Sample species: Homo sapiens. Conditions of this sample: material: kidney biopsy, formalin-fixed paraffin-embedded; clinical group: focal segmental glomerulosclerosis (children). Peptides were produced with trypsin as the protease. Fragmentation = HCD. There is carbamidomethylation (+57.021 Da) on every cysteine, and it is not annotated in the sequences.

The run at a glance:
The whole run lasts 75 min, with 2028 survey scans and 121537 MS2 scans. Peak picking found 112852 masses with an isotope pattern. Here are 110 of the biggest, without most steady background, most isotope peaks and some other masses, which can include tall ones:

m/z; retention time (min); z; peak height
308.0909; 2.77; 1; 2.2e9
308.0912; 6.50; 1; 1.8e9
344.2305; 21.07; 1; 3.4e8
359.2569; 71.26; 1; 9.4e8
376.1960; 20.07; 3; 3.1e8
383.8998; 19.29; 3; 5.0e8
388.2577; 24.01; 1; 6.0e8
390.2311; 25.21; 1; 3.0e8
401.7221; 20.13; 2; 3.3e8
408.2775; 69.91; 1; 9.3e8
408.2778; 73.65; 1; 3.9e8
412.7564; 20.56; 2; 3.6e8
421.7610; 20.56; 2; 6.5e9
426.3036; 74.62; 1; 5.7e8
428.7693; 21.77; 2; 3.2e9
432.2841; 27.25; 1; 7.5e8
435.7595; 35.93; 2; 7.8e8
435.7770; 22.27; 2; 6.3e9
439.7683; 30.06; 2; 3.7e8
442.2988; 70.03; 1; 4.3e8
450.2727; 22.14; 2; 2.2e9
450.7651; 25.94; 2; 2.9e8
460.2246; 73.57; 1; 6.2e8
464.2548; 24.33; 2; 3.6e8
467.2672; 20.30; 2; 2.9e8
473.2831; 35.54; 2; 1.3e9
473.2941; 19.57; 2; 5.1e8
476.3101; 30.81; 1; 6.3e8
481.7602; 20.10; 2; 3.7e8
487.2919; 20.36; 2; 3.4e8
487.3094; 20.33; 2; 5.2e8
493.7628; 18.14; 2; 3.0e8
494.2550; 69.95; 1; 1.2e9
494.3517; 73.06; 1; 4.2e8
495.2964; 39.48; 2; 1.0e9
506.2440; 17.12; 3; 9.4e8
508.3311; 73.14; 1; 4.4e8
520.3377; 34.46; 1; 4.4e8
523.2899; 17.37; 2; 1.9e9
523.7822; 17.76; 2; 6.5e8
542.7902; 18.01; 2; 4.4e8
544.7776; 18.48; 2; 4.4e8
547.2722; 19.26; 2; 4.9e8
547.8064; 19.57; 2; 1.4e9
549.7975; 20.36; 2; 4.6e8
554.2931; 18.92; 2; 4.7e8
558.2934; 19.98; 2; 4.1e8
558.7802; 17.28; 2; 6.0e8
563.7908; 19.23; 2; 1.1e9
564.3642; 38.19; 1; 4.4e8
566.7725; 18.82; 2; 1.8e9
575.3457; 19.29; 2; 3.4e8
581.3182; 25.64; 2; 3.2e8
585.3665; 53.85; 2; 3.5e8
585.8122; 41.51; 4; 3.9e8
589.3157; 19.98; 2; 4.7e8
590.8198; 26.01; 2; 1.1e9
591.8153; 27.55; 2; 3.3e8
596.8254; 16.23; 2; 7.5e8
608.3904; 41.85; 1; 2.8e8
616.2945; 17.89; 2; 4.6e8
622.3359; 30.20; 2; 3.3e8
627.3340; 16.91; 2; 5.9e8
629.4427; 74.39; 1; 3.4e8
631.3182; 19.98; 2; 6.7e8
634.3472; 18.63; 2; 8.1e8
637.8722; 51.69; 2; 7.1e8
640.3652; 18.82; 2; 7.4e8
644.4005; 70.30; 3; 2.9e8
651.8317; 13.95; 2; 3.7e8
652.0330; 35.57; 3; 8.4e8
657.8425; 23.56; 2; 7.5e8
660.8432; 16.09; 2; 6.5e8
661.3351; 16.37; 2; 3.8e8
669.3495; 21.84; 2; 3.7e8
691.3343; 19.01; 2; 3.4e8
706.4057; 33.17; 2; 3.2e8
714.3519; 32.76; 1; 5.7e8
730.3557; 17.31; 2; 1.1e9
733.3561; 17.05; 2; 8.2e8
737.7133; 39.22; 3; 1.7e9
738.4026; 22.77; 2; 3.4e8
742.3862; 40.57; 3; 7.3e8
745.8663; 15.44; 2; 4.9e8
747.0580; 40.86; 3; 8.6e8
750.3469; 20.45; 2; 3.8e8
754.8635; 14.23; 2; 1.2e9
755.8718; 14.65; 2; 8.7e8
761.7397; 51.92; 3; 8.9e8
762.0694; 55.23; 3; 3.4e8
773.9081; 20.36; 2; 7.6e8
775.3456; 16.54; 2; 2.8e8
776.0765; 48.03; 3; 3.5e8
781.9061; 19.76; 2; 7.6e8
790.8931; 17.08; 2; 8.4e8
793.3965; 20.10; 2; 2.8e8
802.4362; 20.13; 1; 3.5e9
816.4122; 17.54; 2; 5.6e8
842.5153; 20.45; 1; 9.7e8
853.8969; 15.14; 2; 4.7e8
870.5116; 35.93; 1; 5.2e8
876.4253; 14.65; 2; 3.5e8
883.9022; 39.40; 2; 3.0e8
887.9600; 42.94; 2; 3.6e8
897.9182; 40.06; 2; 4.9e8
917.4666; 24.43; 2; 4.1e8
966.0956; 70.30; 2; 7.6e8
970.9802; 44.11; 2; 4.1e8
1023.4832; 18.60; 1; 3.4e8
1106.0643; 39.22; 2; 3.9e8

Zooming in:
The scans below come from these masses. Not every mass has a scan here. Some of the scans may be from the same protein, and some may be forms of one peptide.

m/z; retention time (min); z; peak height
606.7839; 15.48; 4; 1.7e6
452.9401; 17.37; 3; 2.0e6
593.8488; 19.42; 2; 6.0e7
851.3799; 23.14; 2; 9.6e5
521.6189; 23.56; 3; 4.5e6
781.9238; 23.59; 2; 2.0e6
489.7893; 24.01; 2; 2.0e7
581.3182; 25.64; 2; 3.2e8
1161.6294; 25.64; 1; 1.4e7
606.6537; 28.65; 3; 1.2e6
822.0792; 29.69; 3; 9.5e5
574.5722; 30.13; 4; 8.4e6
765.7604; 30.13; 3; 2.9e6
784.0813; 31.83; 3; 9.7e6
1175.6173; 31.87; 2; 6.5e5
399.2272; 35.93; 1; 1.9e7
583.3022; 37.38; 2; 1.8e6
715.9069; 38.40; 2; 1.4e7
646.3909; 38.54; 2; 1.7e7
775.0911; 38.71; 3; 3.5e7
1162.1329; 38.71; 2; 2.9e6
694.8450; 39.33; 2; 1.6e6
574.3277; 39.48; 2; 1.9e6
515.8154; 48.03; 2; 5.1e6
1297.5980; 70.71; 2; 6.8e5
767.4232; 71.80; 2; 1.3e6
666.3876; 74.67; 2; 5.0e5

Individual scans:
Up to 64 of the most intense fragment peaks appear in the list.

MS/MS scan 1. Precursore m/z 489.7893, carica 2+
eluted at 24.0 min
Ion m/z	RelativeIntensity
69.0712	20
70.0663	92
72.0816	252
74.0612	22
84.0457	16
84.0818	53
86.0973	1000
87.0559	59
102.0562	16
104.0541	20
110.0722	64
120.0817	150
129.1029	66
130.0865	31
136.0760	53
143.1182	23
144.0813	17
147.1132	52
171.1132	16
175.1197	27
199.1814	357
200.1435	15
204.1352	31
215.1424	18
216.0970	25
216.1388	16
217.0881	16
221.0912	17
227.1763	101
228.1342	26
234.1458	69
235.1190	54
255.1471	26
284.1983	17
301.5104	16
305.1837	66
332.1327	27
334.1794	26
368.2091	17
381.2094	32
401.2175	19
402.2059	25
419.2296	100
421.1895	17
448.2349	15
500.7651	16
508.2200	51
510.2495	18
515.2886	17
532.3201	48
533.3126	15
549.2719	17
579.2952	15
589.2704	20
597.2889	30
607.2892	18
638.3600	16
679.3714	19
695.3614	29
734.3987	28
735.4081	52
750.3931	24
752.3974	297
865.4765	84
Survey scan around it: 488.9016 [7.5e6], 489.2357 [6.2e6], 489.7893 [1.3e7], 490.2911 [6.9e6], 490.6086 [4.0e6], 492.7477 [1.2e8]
Match: ILGYINTGK [near certain]
Protein: Aldehyde dehydrogenase, mitochondrial (ALDH2, P05091)
Assigned peaks: y_1+ +K (147.11), y_2+ +G (204.14), y_3+ +T (305.18), y_4+ +N (419.23), y_7+ +GYI (752.40), y_8+ +L (865.48), b_2+ +IL (227.18), b_3+ +G (284.20), y_1-H2O+ (129.10), y_1-NH3+ (130.09), y_4-H2O+ (401.22), y_5-NH3+ (515.29), a_2+ (199.18), internal LG-CO (143.12), internal LG (171.11), internal NT (216.10), internal GY (221.09), internal IN (228.13), internal LGY (334.18), imm T (74.06), imm K-NH3 (84.08), imm L/I (86.10), imm N (87.06), imm Y (136.08)

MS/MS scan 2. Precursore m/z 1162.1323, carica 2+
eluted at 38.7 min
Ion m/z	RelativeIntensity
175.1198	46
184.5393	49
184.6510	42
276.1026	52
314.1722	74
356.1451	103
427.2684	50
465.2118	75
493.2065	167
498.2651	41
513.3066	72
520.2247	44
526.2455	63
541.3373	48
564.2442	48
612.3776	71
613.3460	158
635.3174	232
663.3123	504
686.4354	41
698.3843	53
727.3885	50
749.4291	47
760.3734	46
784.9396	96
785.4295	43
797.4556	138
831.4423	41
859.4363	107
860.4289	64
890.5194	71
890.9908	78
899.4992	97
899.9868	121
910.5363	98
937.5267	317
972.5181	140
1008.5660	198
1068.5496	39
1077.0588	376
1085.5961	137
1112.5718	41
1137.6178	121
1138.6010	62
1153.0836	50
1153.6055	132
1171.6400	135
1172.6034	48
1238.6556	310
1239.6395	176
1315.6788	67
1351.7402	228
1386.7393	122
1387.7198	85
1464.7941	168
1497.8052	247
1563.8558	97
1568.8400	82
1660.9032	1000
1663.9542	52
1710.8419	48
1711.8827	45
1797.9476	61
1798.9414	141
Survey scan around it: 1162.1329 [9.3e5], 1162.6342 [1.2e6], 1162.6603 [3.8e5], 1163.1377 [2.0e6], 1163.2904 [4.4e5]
Match: VAPEEHPVLLTEAPLNPK[Formyl]ANR [very likely]
Protein: Actin, cytoplasmic 2 (ACTG1, P63261) (or a close relative)
Assigned peaks: y_1+ +R (175.12), y_5+ (613.35), y_6+ +N (727.39), y_8+ +PL (937.53), y_9+ +A (1008.57), y_10+ +E (1137.62), y_11+ +T (1238.66), y_12+ +L (1351.74), y_13+ +L (1464.79), y_14+ +V (1563.86), y_16++ +HP (899.50), y_19++ +PEE (1077.06), y_20++ +A (1112.57), b_5+ (526.25), b_6+ +H (663.31), b_7+ +P (760.37), b_8+ +V (859.44), b_9+ +L (972.52), b_10+ +L (1085.60), b_12+ +TE (1315.68), b_13+ +A (1386.74), y_16-NH3++ (890.99), y_19-NH3++ (1068.55), a_6+ (635.32), a_8+ (831.44), precursor-NH3++ (1153.61), internal PEE (356.15), internal PEEH (493.21)

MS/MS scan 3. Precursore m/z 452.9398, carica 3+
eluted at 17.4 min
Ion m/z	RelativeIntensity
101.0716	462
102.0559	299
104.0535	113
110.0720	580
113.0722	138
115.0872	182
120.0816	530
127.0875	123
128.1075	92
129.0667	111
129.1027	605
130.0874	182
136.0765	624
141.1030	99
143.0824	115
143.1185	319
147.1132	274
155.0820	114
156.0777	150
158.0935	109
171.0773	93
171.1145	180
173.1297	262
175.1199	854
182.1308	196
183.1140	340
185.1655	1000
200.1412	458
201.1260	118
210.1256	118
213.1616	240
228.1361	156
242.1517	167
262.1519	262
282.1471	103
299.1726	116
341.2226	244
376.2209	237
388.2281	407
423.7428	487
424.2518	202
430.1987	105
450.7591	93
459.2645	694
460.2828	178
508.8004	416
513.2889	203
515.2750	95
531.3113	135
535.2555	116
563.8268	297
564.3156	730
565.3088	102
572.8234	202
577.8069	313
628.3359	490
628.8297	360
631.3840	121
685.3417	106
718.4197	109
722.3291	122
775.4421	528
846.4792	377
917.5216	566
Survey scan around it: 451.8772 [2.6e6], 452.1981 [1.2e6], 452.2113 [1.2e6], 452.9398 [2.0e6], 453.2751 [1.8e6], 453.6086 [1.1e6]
Match: VIQVAAGSSNLK[Methyl]R [very likely]
Protein: Aldehyde dehydrogenase, mitochondrial (ALDH2, P05091)
Assigned peaks: y_1+ +R (175.12), y_5+ (631.38), y_6+ +S (718.42), y_7+ +G (775.44), y_7++ (388.23), y_8+ +A (846.48), y_8++ (423.74), y_9+ +A (917.52), y_9++ (459.26), y_10++ +V (508.80), y_11++ +Q (572.82), b_2+ +VI (213.16), b_3+ +Q (341.22), y_1-NH3+ (158.09), y_9-NH3++ (450.76), y_11-H2O++ (563.83), y_11-NH3++ (564.32), a_2+ (185.17), internal AA-CO (115.09), internal AG (129.07), internal AA (143.08), internal VA-CO (143.12), internal VA (171.11), internal QV-CO (200.14), internal QV (228.14), internal IQ (242.15), internal QVA (299.17), imm Q (101.07)

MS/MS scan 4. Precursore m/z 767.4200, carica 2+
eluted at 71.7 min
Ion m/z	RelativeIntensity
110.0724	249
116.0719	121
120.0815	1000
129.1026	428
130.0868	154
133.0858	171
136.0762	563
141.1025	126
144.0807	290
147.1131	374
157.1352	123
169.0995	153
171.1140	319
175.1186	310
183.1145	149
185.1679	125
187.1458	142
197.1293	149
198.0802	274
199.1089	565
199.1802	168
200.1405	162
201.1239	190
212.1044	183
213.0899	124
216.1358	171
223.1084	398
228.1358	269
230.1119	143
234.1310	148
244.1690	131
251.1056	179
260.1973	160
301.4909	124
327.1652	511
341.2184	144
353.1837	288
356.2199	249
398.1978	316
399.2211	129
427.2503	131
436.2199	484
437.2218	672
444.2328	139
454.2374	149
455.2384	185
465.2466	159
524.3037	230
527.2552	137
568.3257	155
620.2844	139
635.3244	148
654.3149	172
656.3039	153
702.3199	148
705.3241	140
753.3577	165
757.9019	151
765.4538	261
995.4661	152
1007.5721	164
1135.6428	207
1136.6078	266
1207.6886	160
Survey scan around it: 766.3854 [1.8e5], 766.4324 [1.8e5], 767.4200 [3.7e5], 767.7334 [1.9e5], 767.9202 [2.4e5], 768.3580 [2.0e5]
Match: [Formyl]-GIQAEEILQTYLK [very likely]
Protein: Guanylate-binding protein 1 (GBP1, P32455) (or a close relative)
Assigned peaks: y_1+ +K (147.11), y_2+ +L (260.20), y_4+ +TY (524.30), y_6+ +LQ (765.45), y_8+ +EI (1007.57), y_9+ +E (1136.61), b_2+ +[Formyl]-GI (199.11), b_3+ +Q (327.17), b_4+ +A (398.20), b_5+ +E (527.26), y_1-H2O+ (129.10), y_1-NH3+ (130.09), a_2+ (171.11), internal EIL (356.22), imm Y (136.08)

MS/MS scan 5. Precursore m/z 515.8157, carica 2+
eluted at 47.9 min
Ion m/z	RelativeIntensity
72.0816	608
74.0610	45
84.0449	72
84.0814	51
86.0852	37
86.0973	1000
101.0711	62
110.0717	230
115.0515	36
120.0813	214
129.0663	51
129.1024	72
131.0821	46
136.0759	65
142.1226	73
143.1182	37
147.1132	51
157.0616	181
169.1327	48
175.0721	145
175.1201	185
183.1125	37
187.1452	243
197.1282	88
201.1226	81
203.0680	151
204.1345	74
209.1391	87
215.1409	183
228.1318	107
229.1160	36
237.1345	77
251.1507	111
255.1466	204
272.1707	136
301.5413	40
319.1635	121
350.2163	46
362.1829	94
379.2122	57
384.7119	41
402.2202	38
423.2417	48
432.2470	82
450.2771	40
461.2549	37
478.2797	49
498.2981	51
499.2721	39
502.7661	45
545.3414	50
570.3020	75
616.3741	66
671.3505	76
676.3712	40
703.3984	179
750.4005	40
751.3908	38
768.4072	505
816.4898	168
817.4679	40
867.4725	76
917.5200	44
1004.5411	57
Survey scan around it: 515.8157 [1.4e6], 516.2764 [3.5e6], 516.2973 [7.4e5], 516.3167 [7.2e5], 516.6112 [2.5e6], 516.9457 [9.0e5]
Match: LTLSALLDGK [likely]; else LTLSALIDGK [long shot]
Mass alone cannot separate the I and L versions.
Protein: Non-selective voltage-gated ion channel VDAC1 (VDAC1, P21796) (or a close relative)
Assigned peaks (top candidate): y_1+ +K (147.11), y_2+ +G (204.13), y_3+ +D (319.16), y_4+ +L (432.25), y_6+ +AL (616.37), y_7+ +S (703.40), y_8+ +L (816.49), y_9+ +T (917.52), b_2+ +LT (215.14), y_1-H2O+ (129.10), b_2-H2O+ (197.13), a_2+ (187.15), imm T (74.06), imm K-NH3 (84.08), imm L/I (86.10)
Likely co-fragmented peptide: SDVQIHVPTFTFR (3+), giving y_1+ (175.12), b_2+ (203.07), y_4+ (570.30), y_5+ (671.35), y_6+ (768.41), y_7+ (867.47), y_8+ (1004.54)

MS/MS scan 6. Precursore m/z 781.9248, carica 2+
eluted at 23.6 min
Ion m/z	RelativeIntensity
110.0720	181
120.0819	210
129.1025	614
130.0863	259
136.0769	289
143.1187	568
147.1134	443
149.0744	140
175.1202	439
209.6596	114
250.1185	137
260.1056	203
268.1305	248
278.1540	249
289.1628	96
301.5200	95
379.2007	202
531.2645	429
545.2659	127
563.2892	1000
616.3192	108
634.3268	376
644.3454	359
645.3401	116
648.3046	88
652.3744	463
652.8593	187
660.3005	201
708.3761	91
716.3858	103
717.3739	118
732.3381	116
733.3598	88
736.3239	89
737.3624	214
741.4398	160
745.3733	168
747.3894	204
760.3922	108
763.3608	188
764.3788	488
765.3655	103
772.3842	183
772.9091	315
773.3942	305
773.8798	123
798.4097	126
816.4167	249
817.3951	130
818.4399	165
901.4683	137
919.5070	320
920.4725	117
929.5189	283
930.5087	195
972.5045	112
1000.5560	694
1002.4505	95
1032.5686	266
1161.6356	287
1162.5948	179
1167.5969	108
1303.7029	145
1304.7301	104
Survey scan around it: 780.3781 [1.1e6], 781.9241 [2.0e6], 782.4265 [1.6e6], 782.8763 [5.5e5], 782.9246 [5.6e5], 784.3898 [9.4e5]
Match: MQK[Methyl]EITALAPSTMK [very likely]
Protein: Actin, cytoplasmic 2 (ACTG1, P63261) (or a close relative)
Assigned peaks: y_1+ +K (147.11), y_2+ +M (278.15), y_3+ +T (379.20), y_5+ +PS (563.29), y_6+ +A (634.33), y_8+ +AL (818.44), y_9+ +T (919.51), y_10+ +I (1032.57), y_11+ +E (1161.64), y_12++ +K[Methyl] (652.37), y_13++ +Q (716.39), b_2+ +MQ (260.11), b_4+ +K[Methyl]E (531.26), b_5+ +I (644.35), b_7+ +TA (816.42), b_8+ +L (929.52), b_9+ +A (1000.56), y_1-H2O+ (129.10), y_1-NH3+ (130.09), y_5-H2O+ (545.27), y_6-H2O+ (616.32), y_9-H2O+ (901.47), b_7-H2O+ (798.41), b_11-NH3+ (1167.60), precursor-H2O++ (772.91), precursor-NH3++ (773.39)

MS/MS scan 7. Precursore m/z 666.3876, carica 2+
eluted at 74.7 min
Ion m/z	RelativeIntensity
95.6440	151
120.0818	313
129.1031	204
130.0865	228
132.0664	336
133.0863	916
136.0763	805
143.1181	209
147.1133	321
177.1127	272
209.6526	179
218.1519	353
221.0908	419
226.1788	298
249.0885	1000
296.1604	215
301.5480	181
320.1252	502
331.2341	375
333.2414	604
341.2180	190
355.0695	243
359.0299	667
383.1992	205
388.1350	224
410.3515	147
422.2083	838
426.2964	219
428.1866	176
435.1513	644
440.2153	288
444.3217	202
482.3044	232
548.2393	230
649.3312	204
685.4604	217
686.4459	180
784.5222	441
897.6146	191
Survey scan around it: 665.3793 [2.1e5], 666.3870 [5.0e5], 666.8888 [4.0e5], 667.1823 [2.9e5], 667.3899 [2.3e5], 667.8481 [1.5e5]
Match: [Formyl]-GYADIVQLLLAK [very likely]
Protein: Osteoclast-stimulating factor 1 (OSTF1, Q92882)
Assigned peaks: y_1+ +K (147.11), y_2+ +A (218.15), y_3+ +L (331.23), y_4+ +L (444.32), y_6+ +QL (685.46), y_7+ +V (784.52), y_8+ +I (897.61), b_2+ +[Formyl]-GY (249.09), b_3+ +A (320.13), b_4+ +D (435.15), b_5+ +I (548.24), y_1-H2O+ (129.10), y_1-NH3+ (130.09), a_2+ (221.09), internal IVQ (341.22), imm Y (136.08)

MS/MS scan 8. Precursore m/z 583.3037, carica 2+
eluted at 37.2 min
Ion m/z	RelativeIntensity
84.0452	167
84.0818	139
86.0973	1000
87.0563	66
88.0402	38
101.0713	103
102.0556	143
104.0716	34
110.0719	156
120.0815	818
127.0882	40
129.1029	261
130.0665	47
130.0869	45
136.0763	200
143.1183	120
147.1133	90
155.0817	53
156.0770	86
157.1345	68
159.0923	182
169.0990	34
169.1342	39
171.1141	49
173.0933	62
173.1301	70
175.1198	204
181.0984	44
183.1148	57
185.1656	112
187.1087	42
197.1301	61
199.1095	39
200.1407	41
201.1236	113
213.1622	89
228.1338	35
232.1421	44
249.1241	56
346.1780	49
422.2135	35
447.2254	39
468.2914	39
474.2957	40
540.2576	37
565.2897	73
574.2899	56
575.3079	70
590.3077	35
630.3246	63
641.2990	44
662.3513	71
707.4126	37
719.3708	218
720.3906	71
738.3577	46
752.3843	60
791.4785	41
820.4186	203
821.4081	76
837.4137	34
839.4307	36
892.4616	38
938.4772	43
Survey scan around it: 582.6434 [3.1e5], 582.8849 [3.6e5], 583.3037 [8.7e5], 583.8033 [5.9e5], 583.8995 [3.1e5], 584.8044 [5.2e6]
Match: [Formyl]-VAFTGSTEIGR [very likely]
Protein: Aldehyde dehydrogenase, mitochondrial (ALDH2, P05091)
Assigned peaks: y_1+ +R (175.12), y_2+ +G (232.14), y_6+ (662.35), y_7+ +G (719.37), y_8+ +T (820.42), b_2+ +[Formyl]-VA (199.11), b_3+ +F (346.18), b_4+ +T (447.23), b_2-H2O+ (181.10), a_2+ (171.11), precursor-H2O++ (574.29), internal FT (249.12), imm E-H2O (84.05), imm L/I (86.10), imm E (102.06), imm F (120.08)

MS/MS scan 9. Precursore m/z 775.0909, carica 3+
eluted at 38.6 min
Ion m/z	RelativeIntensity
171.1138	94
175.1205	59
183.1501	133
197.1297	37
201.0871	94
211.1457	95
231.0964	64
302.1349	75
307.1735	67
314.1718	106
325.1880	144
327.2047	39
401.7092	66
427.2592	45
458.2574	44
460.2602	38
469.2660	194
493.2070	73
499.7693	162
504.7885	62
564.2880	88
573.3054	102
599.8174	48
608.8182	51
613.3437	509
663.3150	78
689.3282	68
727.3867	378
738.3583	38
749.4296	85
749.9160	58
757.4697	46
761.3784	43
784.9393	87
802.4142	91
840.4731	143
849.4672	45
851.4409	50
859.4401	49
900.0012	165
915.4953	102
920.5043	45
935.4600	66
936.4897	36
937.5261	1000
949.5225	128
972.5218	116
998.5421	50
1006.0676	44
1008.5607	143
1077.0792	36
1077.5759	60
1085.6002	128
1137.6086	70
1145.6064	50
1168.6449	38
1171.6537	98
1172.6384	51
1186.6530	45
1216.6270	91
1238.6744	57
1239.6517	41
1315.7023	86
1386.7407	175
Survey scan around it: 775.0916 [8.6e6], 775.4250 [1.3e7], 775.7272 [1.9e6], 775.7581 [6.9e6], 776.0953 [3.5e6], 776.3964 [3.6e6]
The same neutral mass as scan 2, at another charge and at about the same time. The peaks in common include scan 2's y_1+, y_5+, y_6+, y_8+, y_9+, y_10+, y_11+ and y_19++.
Match: VAPEEHPVLLTEAPLNPK[Formyl]ANR [very likely]
Protein: Actin, cytoplasmic 2 (ACTG1, P63261) (or a close relative)
Assigned peaks: y_1+ +R (175.12), y_5+ (613.34), y_5++ (307.17), y_6+ +N (727.39), y_7+ +L (840.47), y_8+ +P (937.53), y_8++ (469.27), y_9+ +A (1008.56), y_9++ (504.79), y_10+ +E (1137.61), y_11+ +T (1238.67), y_19++ (1077.08), b_2+ +VA (171.11), b_6+ (663.32), b_8+ +PV (859.44), b_9+ +L (972.52), b_10+ +L (1085.60), b_11+ +T (1186.65), b_12+ +E (1315.70), b_13+ +A (1386.74), y_8-NH3+ (920.50), b_11-H2O+ (1168.64), internal PL-CO (183.15), internal PV (197.13), internal EA (201.09), internal PL (211.15), internal TEA (302.13), internal PLN (325.19), internal PEEH (493.21), internal PEEHPV (689.33), y_19++ iso1 (1077.58)

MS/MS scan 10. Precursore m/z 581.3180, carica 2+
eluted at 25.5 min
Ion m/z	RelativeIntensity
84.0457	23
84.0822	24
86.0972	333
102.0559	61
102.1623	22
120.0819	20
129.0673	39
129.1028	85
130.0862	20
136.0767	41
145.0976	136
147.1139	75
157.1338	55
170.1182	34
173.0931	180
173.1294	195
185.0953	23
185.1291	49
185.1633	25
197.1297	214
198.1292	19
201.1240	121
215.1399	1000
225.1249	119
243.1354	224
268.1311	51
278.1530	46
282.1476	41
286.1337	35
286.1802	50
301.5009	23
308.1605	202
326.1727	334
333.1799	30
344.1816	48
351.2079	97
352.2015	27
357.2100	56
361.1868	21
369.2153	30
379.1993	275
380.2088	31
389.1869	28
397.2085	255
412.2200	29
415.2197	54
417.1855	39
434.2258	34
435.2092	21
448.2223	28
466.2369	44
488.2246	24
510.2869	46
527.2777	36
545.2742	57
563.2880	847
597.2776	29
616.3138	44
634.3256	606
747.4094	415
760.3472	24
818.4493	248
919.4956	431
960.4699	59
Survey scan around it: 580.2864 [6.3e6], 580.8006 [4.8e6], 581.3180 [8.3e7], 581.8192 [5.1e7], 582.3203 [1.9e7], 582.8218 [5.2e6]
Against scan 6, the neutral mass is about 401.21 Da lighter. The peaks in common include that scan's y_1+, y_2+, y_3+, y_5+, y_6+, y_8+ and y_9+. Moved by the same mass: scan 6's b_5+ to 243.14 (b_2+ here).
Match: EITALAPSTMK [near certain]
Protein: Actin, cytoplasmic 2 (ACTG1, P63261) (or a close relative)
Assigned peaks: y_1+ +K (147.11), y_2+ +M (278.15), y_3+ +T (379.20), y_4+ +S (466.24), y_5+ +P (563.29), y_5++ (282.15), y_6+ +A (634.33), y_7+ +L (747.41), y_8+ +A (818.45), y_9+ +T (919.50), b_2+ +EI (243.14), b_3+ +T (344.18), b_4+ +A (415.22), y_1-H2O+ (129.10), y_1-NH3+ (130.09), y_3-H2O+ (361.19), y_4-H2O+ (448.22), y_5-H2O+ (545.27), y_6-H2O+ (616.31), b_2-H2O+ (225.12), b_3-H2O+ (326.17), b_4-H2O+ (397.21), b_5-H2O+ (510.29), a_1+ (102.06), a_2+ (215.14), internal TA-CO (145.10), internal AL-CO (157.13), internal TA (173.09), internal AL (185.13), internal LAPS (369.22), imm E-H2O (84.05), imm K-NH3 (84.08), imm L/I (86.10)

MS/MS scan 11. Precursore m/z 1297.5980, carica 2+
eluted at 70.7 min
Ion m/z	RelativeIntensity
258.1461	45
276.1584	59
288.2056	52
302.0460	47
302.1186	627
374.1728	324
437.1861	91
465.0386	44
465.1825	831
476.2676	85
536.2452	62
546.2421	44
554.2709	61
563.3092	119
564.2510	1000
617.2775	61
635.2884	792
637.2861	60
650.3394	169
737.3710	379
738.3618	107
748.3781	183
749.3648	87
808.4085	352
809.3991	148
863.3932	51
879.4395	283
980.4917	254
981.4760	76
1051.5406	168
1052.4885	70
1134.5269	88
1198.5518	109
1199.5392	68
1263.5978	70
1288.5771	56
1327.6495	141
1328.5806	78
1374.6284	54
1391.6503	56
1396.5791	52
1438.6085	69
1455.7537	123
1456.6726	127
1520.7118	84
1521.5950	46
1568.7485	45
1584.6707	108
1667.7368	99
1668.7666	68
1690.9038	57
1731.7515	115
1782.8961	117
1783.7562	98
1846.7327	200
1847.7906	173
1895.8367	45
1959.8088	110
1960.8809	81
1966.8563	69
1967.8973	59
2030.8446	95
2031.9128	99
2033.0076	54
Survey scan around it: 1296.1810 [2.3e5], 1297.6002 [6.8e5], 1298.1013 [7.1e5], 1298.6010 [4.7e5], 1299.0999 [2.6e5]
Match: [Formyl]-LCYVALDFEQEM[Oxidation]ATAASSSSLEK [very likely]
Protein: Actin, cytoplasmic 2 (ACTG1, P63261) (or a close relative)
Assigned peaks: y_2+ +EK (276.16), y_4+ +SL (476.27), y_5+ +S (563.31), y_6+ +S (650.34), y_7+ +S (737.37), y_8+ +A (808.41), y_9+ +A (879.44), y_10+ +T (980.49), y_11+ +A (1051.54), y_12+ +M[Oxidation] (1198.55), y_16+ (1731.75), b_2+ +[Formyl]-LC (302.12), b_3+ +Y (465.18), b_4+ +V (564.25), b_5+ +A (635.29), b_6+ +L (748.38), b_7+ +D (863.39), y_2-H2O+ (258.15), y_14-NH3+ (1438.61), y_15-CH4SO+ (1520.71), b_4-H2O+ (546.24), b_5-H2O+ (617.28), a_3+ (437.19), precursor-H2O++ (1288.58)

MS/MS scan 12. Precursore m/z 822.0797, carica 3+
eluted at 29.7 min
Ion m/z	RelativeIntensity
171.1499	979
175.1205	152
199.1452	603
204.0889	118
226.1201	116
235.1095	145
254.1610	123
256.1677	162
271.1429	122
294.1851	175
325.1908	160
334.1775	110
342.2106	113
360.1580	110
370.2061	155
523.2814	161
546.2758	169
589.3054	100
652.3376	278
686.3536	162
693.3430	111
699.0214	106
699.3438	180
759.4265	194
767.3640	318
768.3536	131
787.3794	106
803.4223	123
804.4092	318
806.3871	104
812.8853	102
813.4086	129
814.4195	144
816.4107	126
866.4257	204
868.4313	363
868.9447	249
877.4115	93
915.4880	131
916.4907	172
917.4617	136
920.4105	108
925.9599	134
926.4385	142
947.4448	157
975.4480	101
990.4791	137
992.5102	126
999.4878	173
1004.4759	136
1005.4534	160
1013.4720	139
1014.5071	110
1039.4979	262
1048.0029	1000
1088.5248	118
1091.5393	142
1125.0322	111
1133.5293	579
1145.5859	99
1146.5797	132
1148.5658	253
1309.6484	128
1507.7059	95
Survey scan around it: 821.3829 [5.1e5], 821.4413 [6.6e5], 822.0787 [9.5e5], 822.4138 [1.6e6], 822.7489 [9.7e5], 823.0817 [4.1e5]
Match: VVGNPFDSK[Methyl]TEQGPQVDETQFK [likely]; else VVGNPFDSKTE[Methyl]QGPQVDETQFK [long shot]
Same sequence; the site is what is uncertain.
Protein: Aldehyde dehydrogenase, mitochondrial (ALDH2, P05091)
Assigned peaks (top candidate): y_2+ +FK (294.19), y_4+ +TQ (523.28), y_5+ +E (652.34), y_6+ +D (767.36), y_7+ +V (866.43), y_9+ +PQ (1091.54), y_9++ (546.28), y_10+ +G (1148.57), y_15++ (868.43), y_16++ +D (925.96), y_17++ +F (999.49), y_18++ +P (1048.00), y_20++ +GN (1133.53), b_2+ +VV (199.15), b_3+ +G (256.17), b_4+ +N (370.21), y_17-H2O++ (990.48), y_18-NH3++ (1039.50), y_20-NH3++ (1125.03), b_19-NH3++ (1013.47), a_2+ (171.15), precursor-NH3+++ (816.41), internal PQ (226.12), internal VGN (271.14), internal PQV (325.19), internal PFD (360.16), internal PFDSK[Methyl] (589.31)

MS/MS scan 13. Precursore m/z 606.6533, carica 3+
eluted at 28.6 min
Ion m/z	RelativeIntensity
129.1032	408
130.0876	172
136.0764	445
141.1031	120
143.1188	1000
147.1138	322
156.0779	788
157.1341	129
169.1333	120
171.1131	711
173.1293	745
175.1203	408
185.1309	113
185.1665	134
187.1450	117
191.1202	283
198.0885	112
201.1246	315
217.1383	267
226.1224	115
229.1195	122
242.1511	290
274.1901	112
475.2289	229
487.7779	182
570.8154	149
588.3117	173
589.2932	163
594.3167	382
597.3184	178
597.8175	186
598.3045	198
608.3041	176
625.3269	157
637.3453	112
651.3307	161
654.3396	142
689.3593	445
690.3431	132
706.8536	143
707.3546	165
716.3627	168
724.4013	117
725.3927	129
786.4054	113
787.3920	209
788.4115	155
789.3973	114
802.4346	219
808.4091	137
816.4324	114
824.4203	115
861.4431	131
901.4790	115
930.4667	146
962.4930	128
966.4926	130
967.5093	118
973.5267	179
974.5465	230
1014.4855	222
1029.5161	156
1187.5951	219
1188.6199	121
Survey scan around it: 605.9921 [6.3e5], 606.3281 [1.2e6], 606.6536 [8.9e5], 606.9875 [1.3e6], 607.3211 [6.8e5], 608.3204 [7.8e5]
Match: AVAFQNPQTHVIENLH [near certain]
Protein: Cytochrome b-c1 complex subunit 2, mitochondrial (UQCRC2, P22695)
Assigned peaks: y_1+ +H (156.08), y_5+ (625.33), y_6+ +V (724.40), y_7+ +H (861.44), y_8+ +T (962.49), y_10+ +PQ (1187.60), y_10++ (594.32), y_11++ +N (651.33), y_14++ +AFQ (824.42), b_2+ +AV (171.11), b_3+ +A (242.15), b_11++ (597.32), y_5-NH3+ (608.30), y_12-NH3++ (706.85), b_11-H2O++ (588.31), a_2+ (143.12), b_11++ iso1 (597.82), y_12-NH3++ iso1 (707.35)

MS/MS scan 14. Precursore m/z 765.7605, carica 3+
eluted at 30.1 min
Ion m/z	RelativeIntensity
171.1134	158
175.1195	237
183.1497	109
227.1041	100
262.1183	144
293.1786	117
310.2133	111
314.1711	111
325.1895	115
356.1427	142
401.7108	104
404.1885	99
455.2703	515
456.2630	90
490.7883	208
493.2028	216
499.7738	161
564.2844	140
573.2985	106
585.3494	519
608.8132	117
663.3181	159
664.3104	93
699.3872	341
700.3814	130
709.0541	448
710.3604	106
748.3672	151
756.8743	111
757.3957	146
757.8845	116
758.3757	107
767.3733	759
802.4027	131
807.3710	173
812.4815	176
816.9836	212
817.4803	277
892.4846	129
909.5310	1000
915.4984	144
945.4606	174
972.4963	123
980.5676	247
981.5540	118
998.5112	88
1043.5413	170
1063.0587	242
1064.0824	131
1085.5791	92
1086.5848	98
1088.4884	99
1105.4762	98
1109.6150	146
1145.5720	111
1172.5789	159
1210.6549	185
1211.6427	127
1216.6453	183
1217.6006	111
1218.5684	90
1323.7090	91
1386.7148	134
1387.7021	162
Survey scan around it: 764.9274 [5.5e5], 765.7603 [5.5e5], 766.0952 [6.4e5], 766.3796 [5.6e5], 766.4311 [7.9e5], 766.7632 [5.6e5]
Against scan 2, this peptide measures about 27.99 Da lighter. Shared peaks include that scan's b_6+, b_13+ and y_1+. Moved by the same mass: that scan's y_5+ to 585.35, y_6+ to 699.39, y_8+ to 909.53, y_9+ to 980.57, y_10+ to 1109.62.
Match: VAPEEHPVLLTEAPLNPKANR [near certain]
Protein: Actin, cytoplasmic 2 (ACTG1, P63261) (or a close relative)
Assigned peaks: y_1+ +R (175.12), y_5+ (585.35), y_5++ (293.18), y_6+ +N (699.39), y_7+ +L (812.48), y_8+ +P (909.53), y_8++ (455.27), y_9+ +A (980.57), y_9++ (490.79), y_10+ +E (1109.62), y_11+ +T (1210.65), y_15++ (816.98), y_19++ (1063.06), y_19+++ (709.05), b_2+ +VA (171.11), b_6+ (663.32), b_13+ (1386.71), y_8-NH3+ (892.48), internal PE (227.10), internal PVL (310.21), internal PLN (325.19), internal PEEH (493.20), y_15++ iso1 (817.48)

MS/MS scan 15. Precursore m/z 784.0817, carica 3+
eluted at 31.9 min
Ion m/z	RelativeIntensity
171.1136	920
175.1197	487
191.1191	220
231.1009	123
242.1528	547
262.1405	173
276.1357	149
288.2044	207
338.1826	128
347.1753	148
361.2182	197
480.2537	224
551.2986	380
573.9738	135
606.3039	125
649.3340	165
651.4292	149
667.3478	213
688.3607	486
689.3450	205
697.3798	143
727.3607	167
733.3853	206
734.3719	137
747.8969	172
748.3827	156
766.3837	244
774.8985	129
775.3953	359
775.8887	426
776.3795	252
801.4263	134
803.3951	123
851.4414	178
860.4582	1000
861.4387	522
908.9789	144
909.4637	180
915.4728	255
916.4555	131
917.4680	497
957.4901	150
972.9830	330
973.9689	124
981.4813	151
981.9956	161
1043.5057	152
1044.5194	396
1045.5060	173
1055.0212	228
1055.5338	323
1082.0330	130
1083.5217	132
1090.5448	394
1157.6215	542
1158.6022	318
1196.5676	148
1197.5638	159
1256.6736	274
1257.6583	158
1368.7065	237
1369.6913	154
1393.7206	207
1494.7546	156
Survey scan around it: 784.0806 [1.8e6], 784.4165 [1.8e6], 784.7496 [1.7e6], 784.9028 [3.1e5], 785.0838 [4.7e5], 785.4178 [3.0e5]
Against scan 13, the neutral mass is about 532.29 Da heavier. Shared peaks include scan 13's b_2+ and b_3+. Moved by the same mass: that scan's y_1+ to 688.36 (y_6+ here), y_5+ to 1157.62 (y_10+ here), y_6+ to 1256.67 (y_11+ here), y_7+ to 1393.72 (y_12+ here), y_8+ to 1494.75 (y_13+ here).
Match: AVAFQNPQTHVIENLHAAAYR [near certain]
Protein: Cytochrome b-c1 complex subunit 2, mitochondrial (UQCRC2, P22695)
Assigned peaks: y_1+ +R (175.12), y_2+ +Y (338.18), y_4+ +AA (480.25), y_5+ +A (551.30), y_6+ +H (688.36), y_7+ +L (801.43), y_8+ +N (915.47), y_9+ +E (1044.52), y_10+ +I (1157.62), y_11+ +V (1256.67), y_12+ +H (1393.72), y_12++ (697.38), y_13+ +T (1494.75), y_13++ (747.90), y_15++ +PQ (860.46), y_16++ +N (917.47), y_17++ +Q (981.48), y_18++ +F (1055.02), y_19++ +A (1090.54), b_2+ +AV (171.11), b_3+ +A (242.15), b_9+ (957.49), b_14++ (775.40), y_14-NH3++ (803.40), y_15-H2O++ (851.44), y_17-NH3++ (972.98), y_19-NH3++ (1082.03), b_14-H2O++ (766.38), internal FQ (276.14)

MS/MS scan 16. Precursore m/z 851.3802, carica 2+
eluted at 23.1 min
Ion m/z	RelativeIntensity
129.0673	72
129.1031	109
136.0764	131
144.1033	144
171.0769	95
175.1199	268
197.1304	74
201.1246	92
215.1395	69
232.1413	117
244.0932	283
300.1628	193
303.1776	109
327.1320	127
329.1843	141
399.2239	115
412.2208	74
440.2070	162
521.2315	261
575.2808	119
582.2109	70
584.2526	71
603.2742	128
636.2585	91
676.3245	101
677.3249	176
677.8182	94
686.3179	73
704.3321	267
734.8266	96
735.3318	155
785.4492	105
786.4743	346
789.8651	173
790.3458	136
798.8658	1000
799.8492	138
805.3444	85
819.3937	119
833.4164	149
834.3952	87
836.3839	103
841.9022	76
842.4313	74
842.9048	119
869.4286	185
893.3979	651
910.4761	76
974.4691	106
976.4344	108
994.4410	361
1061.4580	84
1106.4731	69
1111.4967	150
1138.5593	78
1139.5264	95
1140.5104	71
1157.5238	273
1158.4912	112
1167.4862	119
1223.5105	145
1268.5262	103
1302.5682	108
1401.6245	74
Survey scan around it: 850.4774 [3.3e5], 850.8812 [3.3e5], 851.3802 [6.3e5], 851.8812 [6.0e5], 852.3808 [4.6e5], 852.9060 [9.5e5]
Match: none found

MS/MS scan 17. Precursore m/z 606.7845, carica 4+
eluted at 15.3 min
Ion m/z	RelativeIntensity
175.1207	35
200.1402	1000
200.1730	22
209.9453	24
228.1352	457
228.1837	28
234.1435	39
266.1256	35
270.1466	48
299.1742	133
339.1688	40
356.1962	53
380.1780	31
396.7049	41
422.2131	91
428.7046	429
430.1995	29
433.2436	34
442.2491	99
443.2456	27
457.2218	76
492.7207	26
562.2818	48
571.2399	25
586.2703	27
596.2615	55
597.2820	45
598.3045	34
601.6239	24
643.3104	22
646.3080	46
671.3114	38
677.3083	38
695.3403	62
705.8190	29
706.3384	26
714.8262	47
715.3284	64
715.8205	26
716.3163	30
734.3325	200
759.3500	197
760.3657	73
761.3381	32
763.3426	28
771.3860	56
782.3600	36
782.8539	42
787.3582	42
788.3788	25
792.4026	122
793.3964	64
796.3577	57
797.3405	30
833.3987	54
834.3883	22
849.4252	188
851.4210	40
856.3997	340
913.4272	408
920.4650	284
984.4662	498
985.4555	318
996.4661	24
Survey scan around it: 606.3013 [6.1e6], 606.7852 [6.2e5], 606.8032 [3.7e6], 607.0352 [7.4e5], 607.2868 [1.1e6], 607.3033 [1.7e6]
Match: not identified

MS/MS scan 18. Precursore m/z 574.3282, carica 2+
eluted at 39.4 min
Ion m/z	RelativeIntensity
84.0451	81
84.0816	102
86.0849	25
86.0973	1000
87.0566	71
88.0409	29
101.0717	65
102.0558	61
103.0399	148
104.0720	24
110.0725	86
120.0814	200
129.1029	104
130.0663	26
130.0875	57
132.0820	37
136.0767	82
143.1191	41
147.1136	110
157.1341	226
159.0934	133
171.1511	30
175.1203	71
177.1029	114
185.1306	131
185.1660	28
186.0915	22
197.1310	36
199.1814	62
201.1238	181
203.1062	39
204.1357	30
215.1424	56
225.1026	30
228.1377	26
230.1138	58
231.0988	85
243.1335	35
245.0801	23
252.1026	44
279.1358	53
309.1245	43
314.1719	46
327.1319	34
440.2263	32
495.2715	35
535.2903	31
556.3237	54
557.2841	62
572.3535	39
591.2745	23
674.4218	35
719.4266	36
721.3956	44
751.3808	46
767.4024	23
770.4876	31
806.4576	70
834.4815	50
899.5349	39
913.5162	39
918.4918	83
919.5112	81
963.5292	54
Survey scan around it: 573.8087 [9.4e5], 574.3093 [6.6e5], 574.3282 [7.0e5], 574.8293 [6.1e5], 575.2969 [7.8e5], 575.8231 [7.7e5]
Match: ALELNM[Oxidation]LSLK [very likely]
Protein: Phosphoserine aminotransferase (PSAT1, Q9Y617)
Assigned peaks: y_1+ +K (147.11), y_6+ (721.40), y_7+ +L (834.48), y_8+ +E (963.53), b_2+ +AL (185.13), b_3+ +E (314.17), y_1-H2O+ (129.10), y_1-NH3+ (130.09), y_7-CH4SO+ (770.49), a_2+ (157.13), imm E-H2O (84.05), imm K-NH3 (84.08), imm L/I (86.10), imm N (87.06), imm E (102.06)

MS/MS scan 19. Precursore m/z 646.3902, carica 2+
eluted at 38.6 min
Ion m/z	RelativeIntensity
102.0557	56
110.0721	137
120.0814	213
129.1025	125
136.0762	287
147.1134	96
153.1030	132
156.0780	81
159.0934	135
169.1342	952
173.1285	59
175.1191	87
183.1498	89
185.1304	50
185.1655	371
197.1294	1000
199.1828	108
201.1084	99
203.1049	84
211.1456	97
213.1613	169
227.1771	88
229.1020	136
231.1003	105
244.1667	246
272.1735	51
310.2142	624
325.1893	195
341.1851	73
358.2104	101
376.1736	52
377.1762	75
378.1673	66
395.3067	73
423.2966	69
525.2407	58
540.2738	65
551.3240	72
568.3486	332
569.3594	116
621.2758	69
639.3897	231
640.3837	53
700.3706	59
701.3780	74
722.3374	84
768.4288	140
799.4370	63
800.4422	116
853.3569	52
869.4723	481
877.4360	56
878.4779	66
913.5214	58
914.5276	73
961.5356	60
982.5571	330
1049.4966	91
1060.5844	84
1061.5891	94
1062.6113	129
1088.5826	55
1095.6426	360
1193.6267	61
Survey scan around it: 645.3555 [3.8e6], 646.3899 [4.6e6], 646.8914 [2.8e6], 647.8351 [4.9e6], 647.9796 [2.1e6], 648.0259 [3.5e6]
Match: PVLLTEAPLNPK [near certain]
Protein: Actin, cytoplasmic 2 (ACTG1, P63261) (or a close relative)
Assigned peaks: y_1+ +K (147.11), y_2+ +P (244.17), y_3+ +N (358.21), y_5+ +PL (568.35), y_6+ +A (639.39), y_7+ +E (768.43), y_8+ +T (869.47), y_9+ +L (982.56), y_10+ +L (1095.64), b_2+ +PV (197.13), b_3+ +L (310.21), b_4+ +L (423.30), y_1-H2O+ (129.10), y_3-NH3+ (341.19), y_5-NH3+ (551.32), a_2+ (169.13), a_4+ (395.31), internal PL-CO (183.15), internal VL-CO (185.17), internal LL-CO (199.18), internal TE-CO (203.10), internal PL (211.15), internal VL (213.16), internal LL (227.18), internal TE (231.10), internal PLN (325.19), imm E (102.06)

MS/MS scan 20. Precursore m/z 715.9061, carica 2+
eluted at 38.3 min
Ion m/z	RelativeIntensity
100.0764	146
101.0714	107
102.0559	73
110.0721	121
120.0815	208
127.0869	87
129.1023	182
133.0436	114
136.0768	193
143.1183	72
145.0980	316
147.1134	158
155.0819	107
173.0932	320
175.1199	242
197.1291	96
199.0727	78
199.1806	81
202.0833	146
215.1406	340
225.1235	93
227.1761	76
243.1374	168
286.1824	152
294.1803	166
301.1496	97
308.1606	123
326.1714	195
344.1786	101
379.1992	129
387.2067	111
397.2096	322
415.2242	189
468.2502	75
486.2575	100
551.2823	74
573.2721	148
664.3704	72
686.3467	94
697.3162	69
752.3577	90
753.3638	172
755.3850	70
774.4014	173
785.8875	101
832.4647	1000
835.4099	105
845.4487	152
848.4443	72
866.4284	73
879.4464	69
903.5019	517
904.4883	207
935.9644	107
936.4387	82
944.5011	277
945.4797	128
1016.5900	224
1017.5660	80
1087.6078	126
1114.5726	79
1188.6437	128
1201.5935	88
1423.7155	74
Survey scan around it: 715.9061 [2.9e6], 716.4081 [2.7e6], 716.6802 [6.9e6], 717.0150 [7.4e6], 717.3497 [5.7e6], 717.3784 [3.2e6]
Compared with scan 10, this peptide measures about 269.18 Da heavier. The peaks in common include that scan's b_2+, b_3+, b_4+ and y_1+. Moved by the same mass: that scan's y_5+ to 832.46 (y_7+ here), y_6+ to 903.50 (y_8+ here), y_7+ to 1016.59 (y_9+ here), y_8+ to 1087.61 (y_10+ here).
Match: EITALAPSTMK[Formyl]IK [very likely]
Protein: Actin, cytoplasmic 2 (ACTG1, P63261) (or a close relative)
Assigned peaks: y_1+ +K (147.11), y_7+ (832.46), y_8+ +A (903.50), y_9+ +L (1016.59), y_10+ +A (1087.61), y_11+ +T (1188.64), b_2+ +EI (243.14), b_3+ +T (344.18), b_4+ +A (415.22), y_1-H2O+ (129.10), b_2-H2O+ (225.12), b_3-H2O+ (326.17), b_4-H2O+ (397.21), a_1+ (102.06), a_2+ (215.14), internal PSTMK[Formyl] (573.27)

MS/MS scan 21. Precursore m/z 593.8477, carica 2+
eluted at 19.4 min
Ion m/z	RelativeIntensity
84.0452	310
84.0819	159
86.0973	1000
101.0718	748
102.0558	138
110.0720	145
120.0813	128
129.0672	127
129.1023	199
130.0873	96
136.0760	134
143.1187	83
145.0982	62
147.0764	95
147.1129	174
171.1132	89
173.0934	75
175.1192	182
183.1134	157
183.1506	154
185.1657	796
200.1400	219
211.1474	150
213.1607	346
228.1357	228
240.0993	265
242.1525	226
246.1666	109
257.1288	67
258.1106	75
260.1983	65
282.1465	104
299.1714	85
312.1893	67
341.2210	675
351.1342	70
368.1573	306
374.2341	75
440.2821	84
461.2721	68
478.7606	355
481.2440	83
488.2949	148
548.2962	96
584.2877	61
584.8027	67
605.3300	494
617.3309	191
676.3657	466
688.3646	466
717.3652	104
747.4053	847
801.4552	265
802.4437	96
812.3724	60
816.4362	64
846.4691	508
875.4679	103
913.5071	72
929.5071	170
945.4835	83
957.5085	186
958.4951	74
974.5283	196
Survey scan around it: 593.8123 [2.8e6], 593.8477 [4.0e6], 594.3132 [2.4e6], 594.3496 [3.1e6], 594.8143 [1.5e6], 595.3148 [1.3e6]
Compared with scan 3, the neutral mass is about 170.12 Da lighter. Recurring here: scan 3's b_2+ and b_3+. Moved by the same mass: scan 3's y_5+ to 461.27 (y_4+ here), y_6+ to 548.30 (y_5+ here), y_7+ to 605.33 (y_6+ here), y_8+ to 676.37 (y_7+ here), y_9+ to 747.41 (y_8+ here).
Match: VIQVAAGSSNLK [near certain]
Protein: Aldehyde dehydrogenase, mitochondrial (ALDH2, P05091)
Assigned peaks: y_1+ +K (147.11), y_2+ +L (260.20), y_3+ +N (374.23), y_4+ +S (461.27), y_5+ +S (548.30), y_6+ +G (605.33), y_7+ +A (676.37), y_8+ +A (747.41), y_9+ +V (846.47), y_10+ +Q (974.53), b_2+ +VI (213.16), b_3+ +Q (341.22), b_4+ +V (440.28), y_1-H2O+ (129.10), y_1-NH3+ (130.09), y_10-NH3+ (957.51), y_10-H2O++ (478.76), a_2+ (185.17), internal AG (129.07), internal VA-CO (143.12), internal VA (171.11), internal QV-CO (200.14), internal QV (228.14), internal IQ (242.15), internal QVA (299.17), imm Q-NH3 (84.05), imm K-NH3 (84.08), imm L/I (86.10), imm Q (101.07)

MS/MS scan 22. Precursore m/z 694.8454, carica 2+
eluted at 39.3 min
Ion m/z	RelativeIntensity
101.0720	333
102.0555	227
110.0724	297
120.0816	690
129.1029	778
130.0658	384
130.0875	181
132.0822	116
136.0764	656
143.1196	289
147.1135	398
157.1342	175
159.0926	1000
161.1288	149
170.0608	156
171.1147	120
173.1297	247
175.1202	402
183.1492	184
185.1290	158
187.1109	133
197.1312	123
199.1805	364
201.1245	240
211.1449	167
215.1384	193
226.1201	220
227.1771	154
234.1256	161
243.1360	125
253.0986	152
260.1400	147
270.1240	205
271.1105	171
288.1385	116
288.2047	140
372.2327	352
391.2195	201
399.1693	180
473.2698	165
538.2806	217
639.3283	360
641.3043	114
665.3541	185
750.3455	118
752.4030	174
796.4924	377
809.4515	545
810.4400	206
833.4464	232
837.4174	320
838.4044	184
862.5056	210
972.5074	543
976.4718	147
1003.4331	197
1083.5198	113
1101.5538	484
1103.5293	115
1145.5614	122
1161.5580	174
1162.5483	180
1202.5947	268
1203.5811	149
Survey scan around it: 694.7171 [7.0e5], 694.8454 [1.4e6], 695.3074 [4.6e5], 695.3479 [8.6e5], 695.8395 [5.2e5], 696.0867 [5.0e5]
Match: WTEYGLTFTE[Methyl]K [very likely]
Protein: Non-selective voltage-gated ion channel VDAC1 (VDAC1, P21796)
Assigned peaks: y_1+ +K (147.11), y_3+ +TE[Methyl] (391.22), y_4+ +F (538.28), y_5+ +T (639.33), y_7+ +GL (809.45), y_8+ +Y (972.51), y_9+ +E (1101.55), y_10+ +T (1202.59), b_2+ +WT (288.14), b_6+ (750.35), y_1-H2O+ (129.10), y_1-NH3+ (130.09), y_9-H2O+ (1083.52), b_2-H2O+ (270.12), b_3-H2O+ (399.17), a_2+ (260.14), imm E (102.06), imm F (120.08), imm Y (136.08), imm W (159.09)

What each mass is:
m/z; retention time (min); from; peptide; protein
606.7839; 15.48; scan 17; unassigned; -
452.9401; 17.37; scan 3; VIQVAAGSSNLK[Methyl]R; ALDH2
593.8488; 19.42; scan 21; VIQVAAGSSNLK; ALDH2
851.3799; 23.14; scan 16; unassigned; -
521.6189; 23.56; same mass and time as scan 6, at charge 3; MQK[Methyl]EITALAPSTMK; ACTG1 (or a close relative)
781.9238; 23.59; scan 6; MQK[Methyl]EITALAPSTMK; ACTG1 (or a close relative)
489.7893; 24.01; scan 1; ILGYINTGK; ALDH2
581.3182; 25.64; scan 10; EITALAPSTMK; ACTG1 (or a close relative)
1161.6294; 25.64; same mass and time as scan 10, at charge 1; EITALAPSTMK; ACTG1 (or a close relative)
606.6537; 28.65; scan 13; AVAFQNPQTHVIENLH; UQCRC2
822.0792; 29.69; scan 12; VVGNPFDSK[Methyl]TEQGPQVDETQFK (site uncertain); ALDH2
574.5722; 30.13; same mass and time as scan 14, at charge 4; VAPEEHPVLLTEAPLNPKANR; ACTG1 (or a close relative)
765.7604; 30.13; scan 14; VAPEEHPVLLTEAPLNPKANR; ACTG1 (or a close relative)
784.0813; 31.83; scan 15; AVAFQNPQTHVIENLHAAAYR; UQCRC2
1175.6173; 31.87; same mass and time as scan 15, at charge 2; AVAFQNPQTHVIENLHAAAYR; UQCRC2
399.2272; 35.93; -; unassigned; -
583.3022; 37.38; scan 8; [Formyl]-VAFTGSTEIGR; ALDH2
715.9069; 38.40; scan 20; EITALAPSTMK[Formyl]IK; ACTG1 (or a close relative)
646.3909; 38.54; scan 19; PVLLTEAPLNPK; ACTG1 (or a close relative)
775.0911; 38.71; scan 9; VAPEEHPVLLTEAPLNPK[Formyl]ANR; ACTG1 (or a close relative)
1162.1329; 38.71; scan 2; VAPEEHPVLLTEAPLNPK[Formyl]ANR; ACTG1 (or a close relative)
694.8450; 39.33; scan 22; WTEYGLTFTE[Methyl]K; VDAC1
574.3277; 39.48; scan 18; ALELNM[Oxidation]LSLK; PSAT1
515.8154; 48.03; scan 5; LTLSALLDGK (I or L uncertain); VDAC1 (or a close relative)
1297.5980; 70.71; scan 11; [Formyl]-LCYVALDFEQEM[Oxidation]ATAASSSSLEK; ACTG1 (or a close relative)
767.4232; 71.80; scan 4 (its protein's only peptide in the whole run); [Formyl]-GIQAEEILQTYLK; GBP1 (or a close relative) (rests on one peptide)
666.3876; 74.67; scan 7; [Formyl]-GYADIVQLLLAK; OSTF1

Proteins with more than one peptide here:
- Scans 1, 3, 8, 12 and 21: 5 peptides of Aldehyde dehydrogenase, mitochondrial (ALDH2, P05091). These scans cover residues 258-281, 347-368 and 370-378 of its 517 residues.
- Scans 2, 6, 9, 10, 11, 14, 19 and 20: 6 peptides of Actin, cytoplasmic 2 (ACTG1, P63261). These scans cover residues 96-116, 216-238 and 313-328 of its 375 residues. Each could also come from a close relative.
- Scans 5 and 22: 2 peptides of Non-selective voltage-gated ion channel VDAC1 (VDAC1, P21796). These scans cover residues 64-74 and 257-266 of its 283 residues. 1 of the peptides could also come from a close relative.
- Scans 13 and 15: 2 peptides of Cytochrome b-c1 complex subunit 2, mitochondrial (UQCRC2, P22695). These scans cover residues 163-183 of its 453 residues.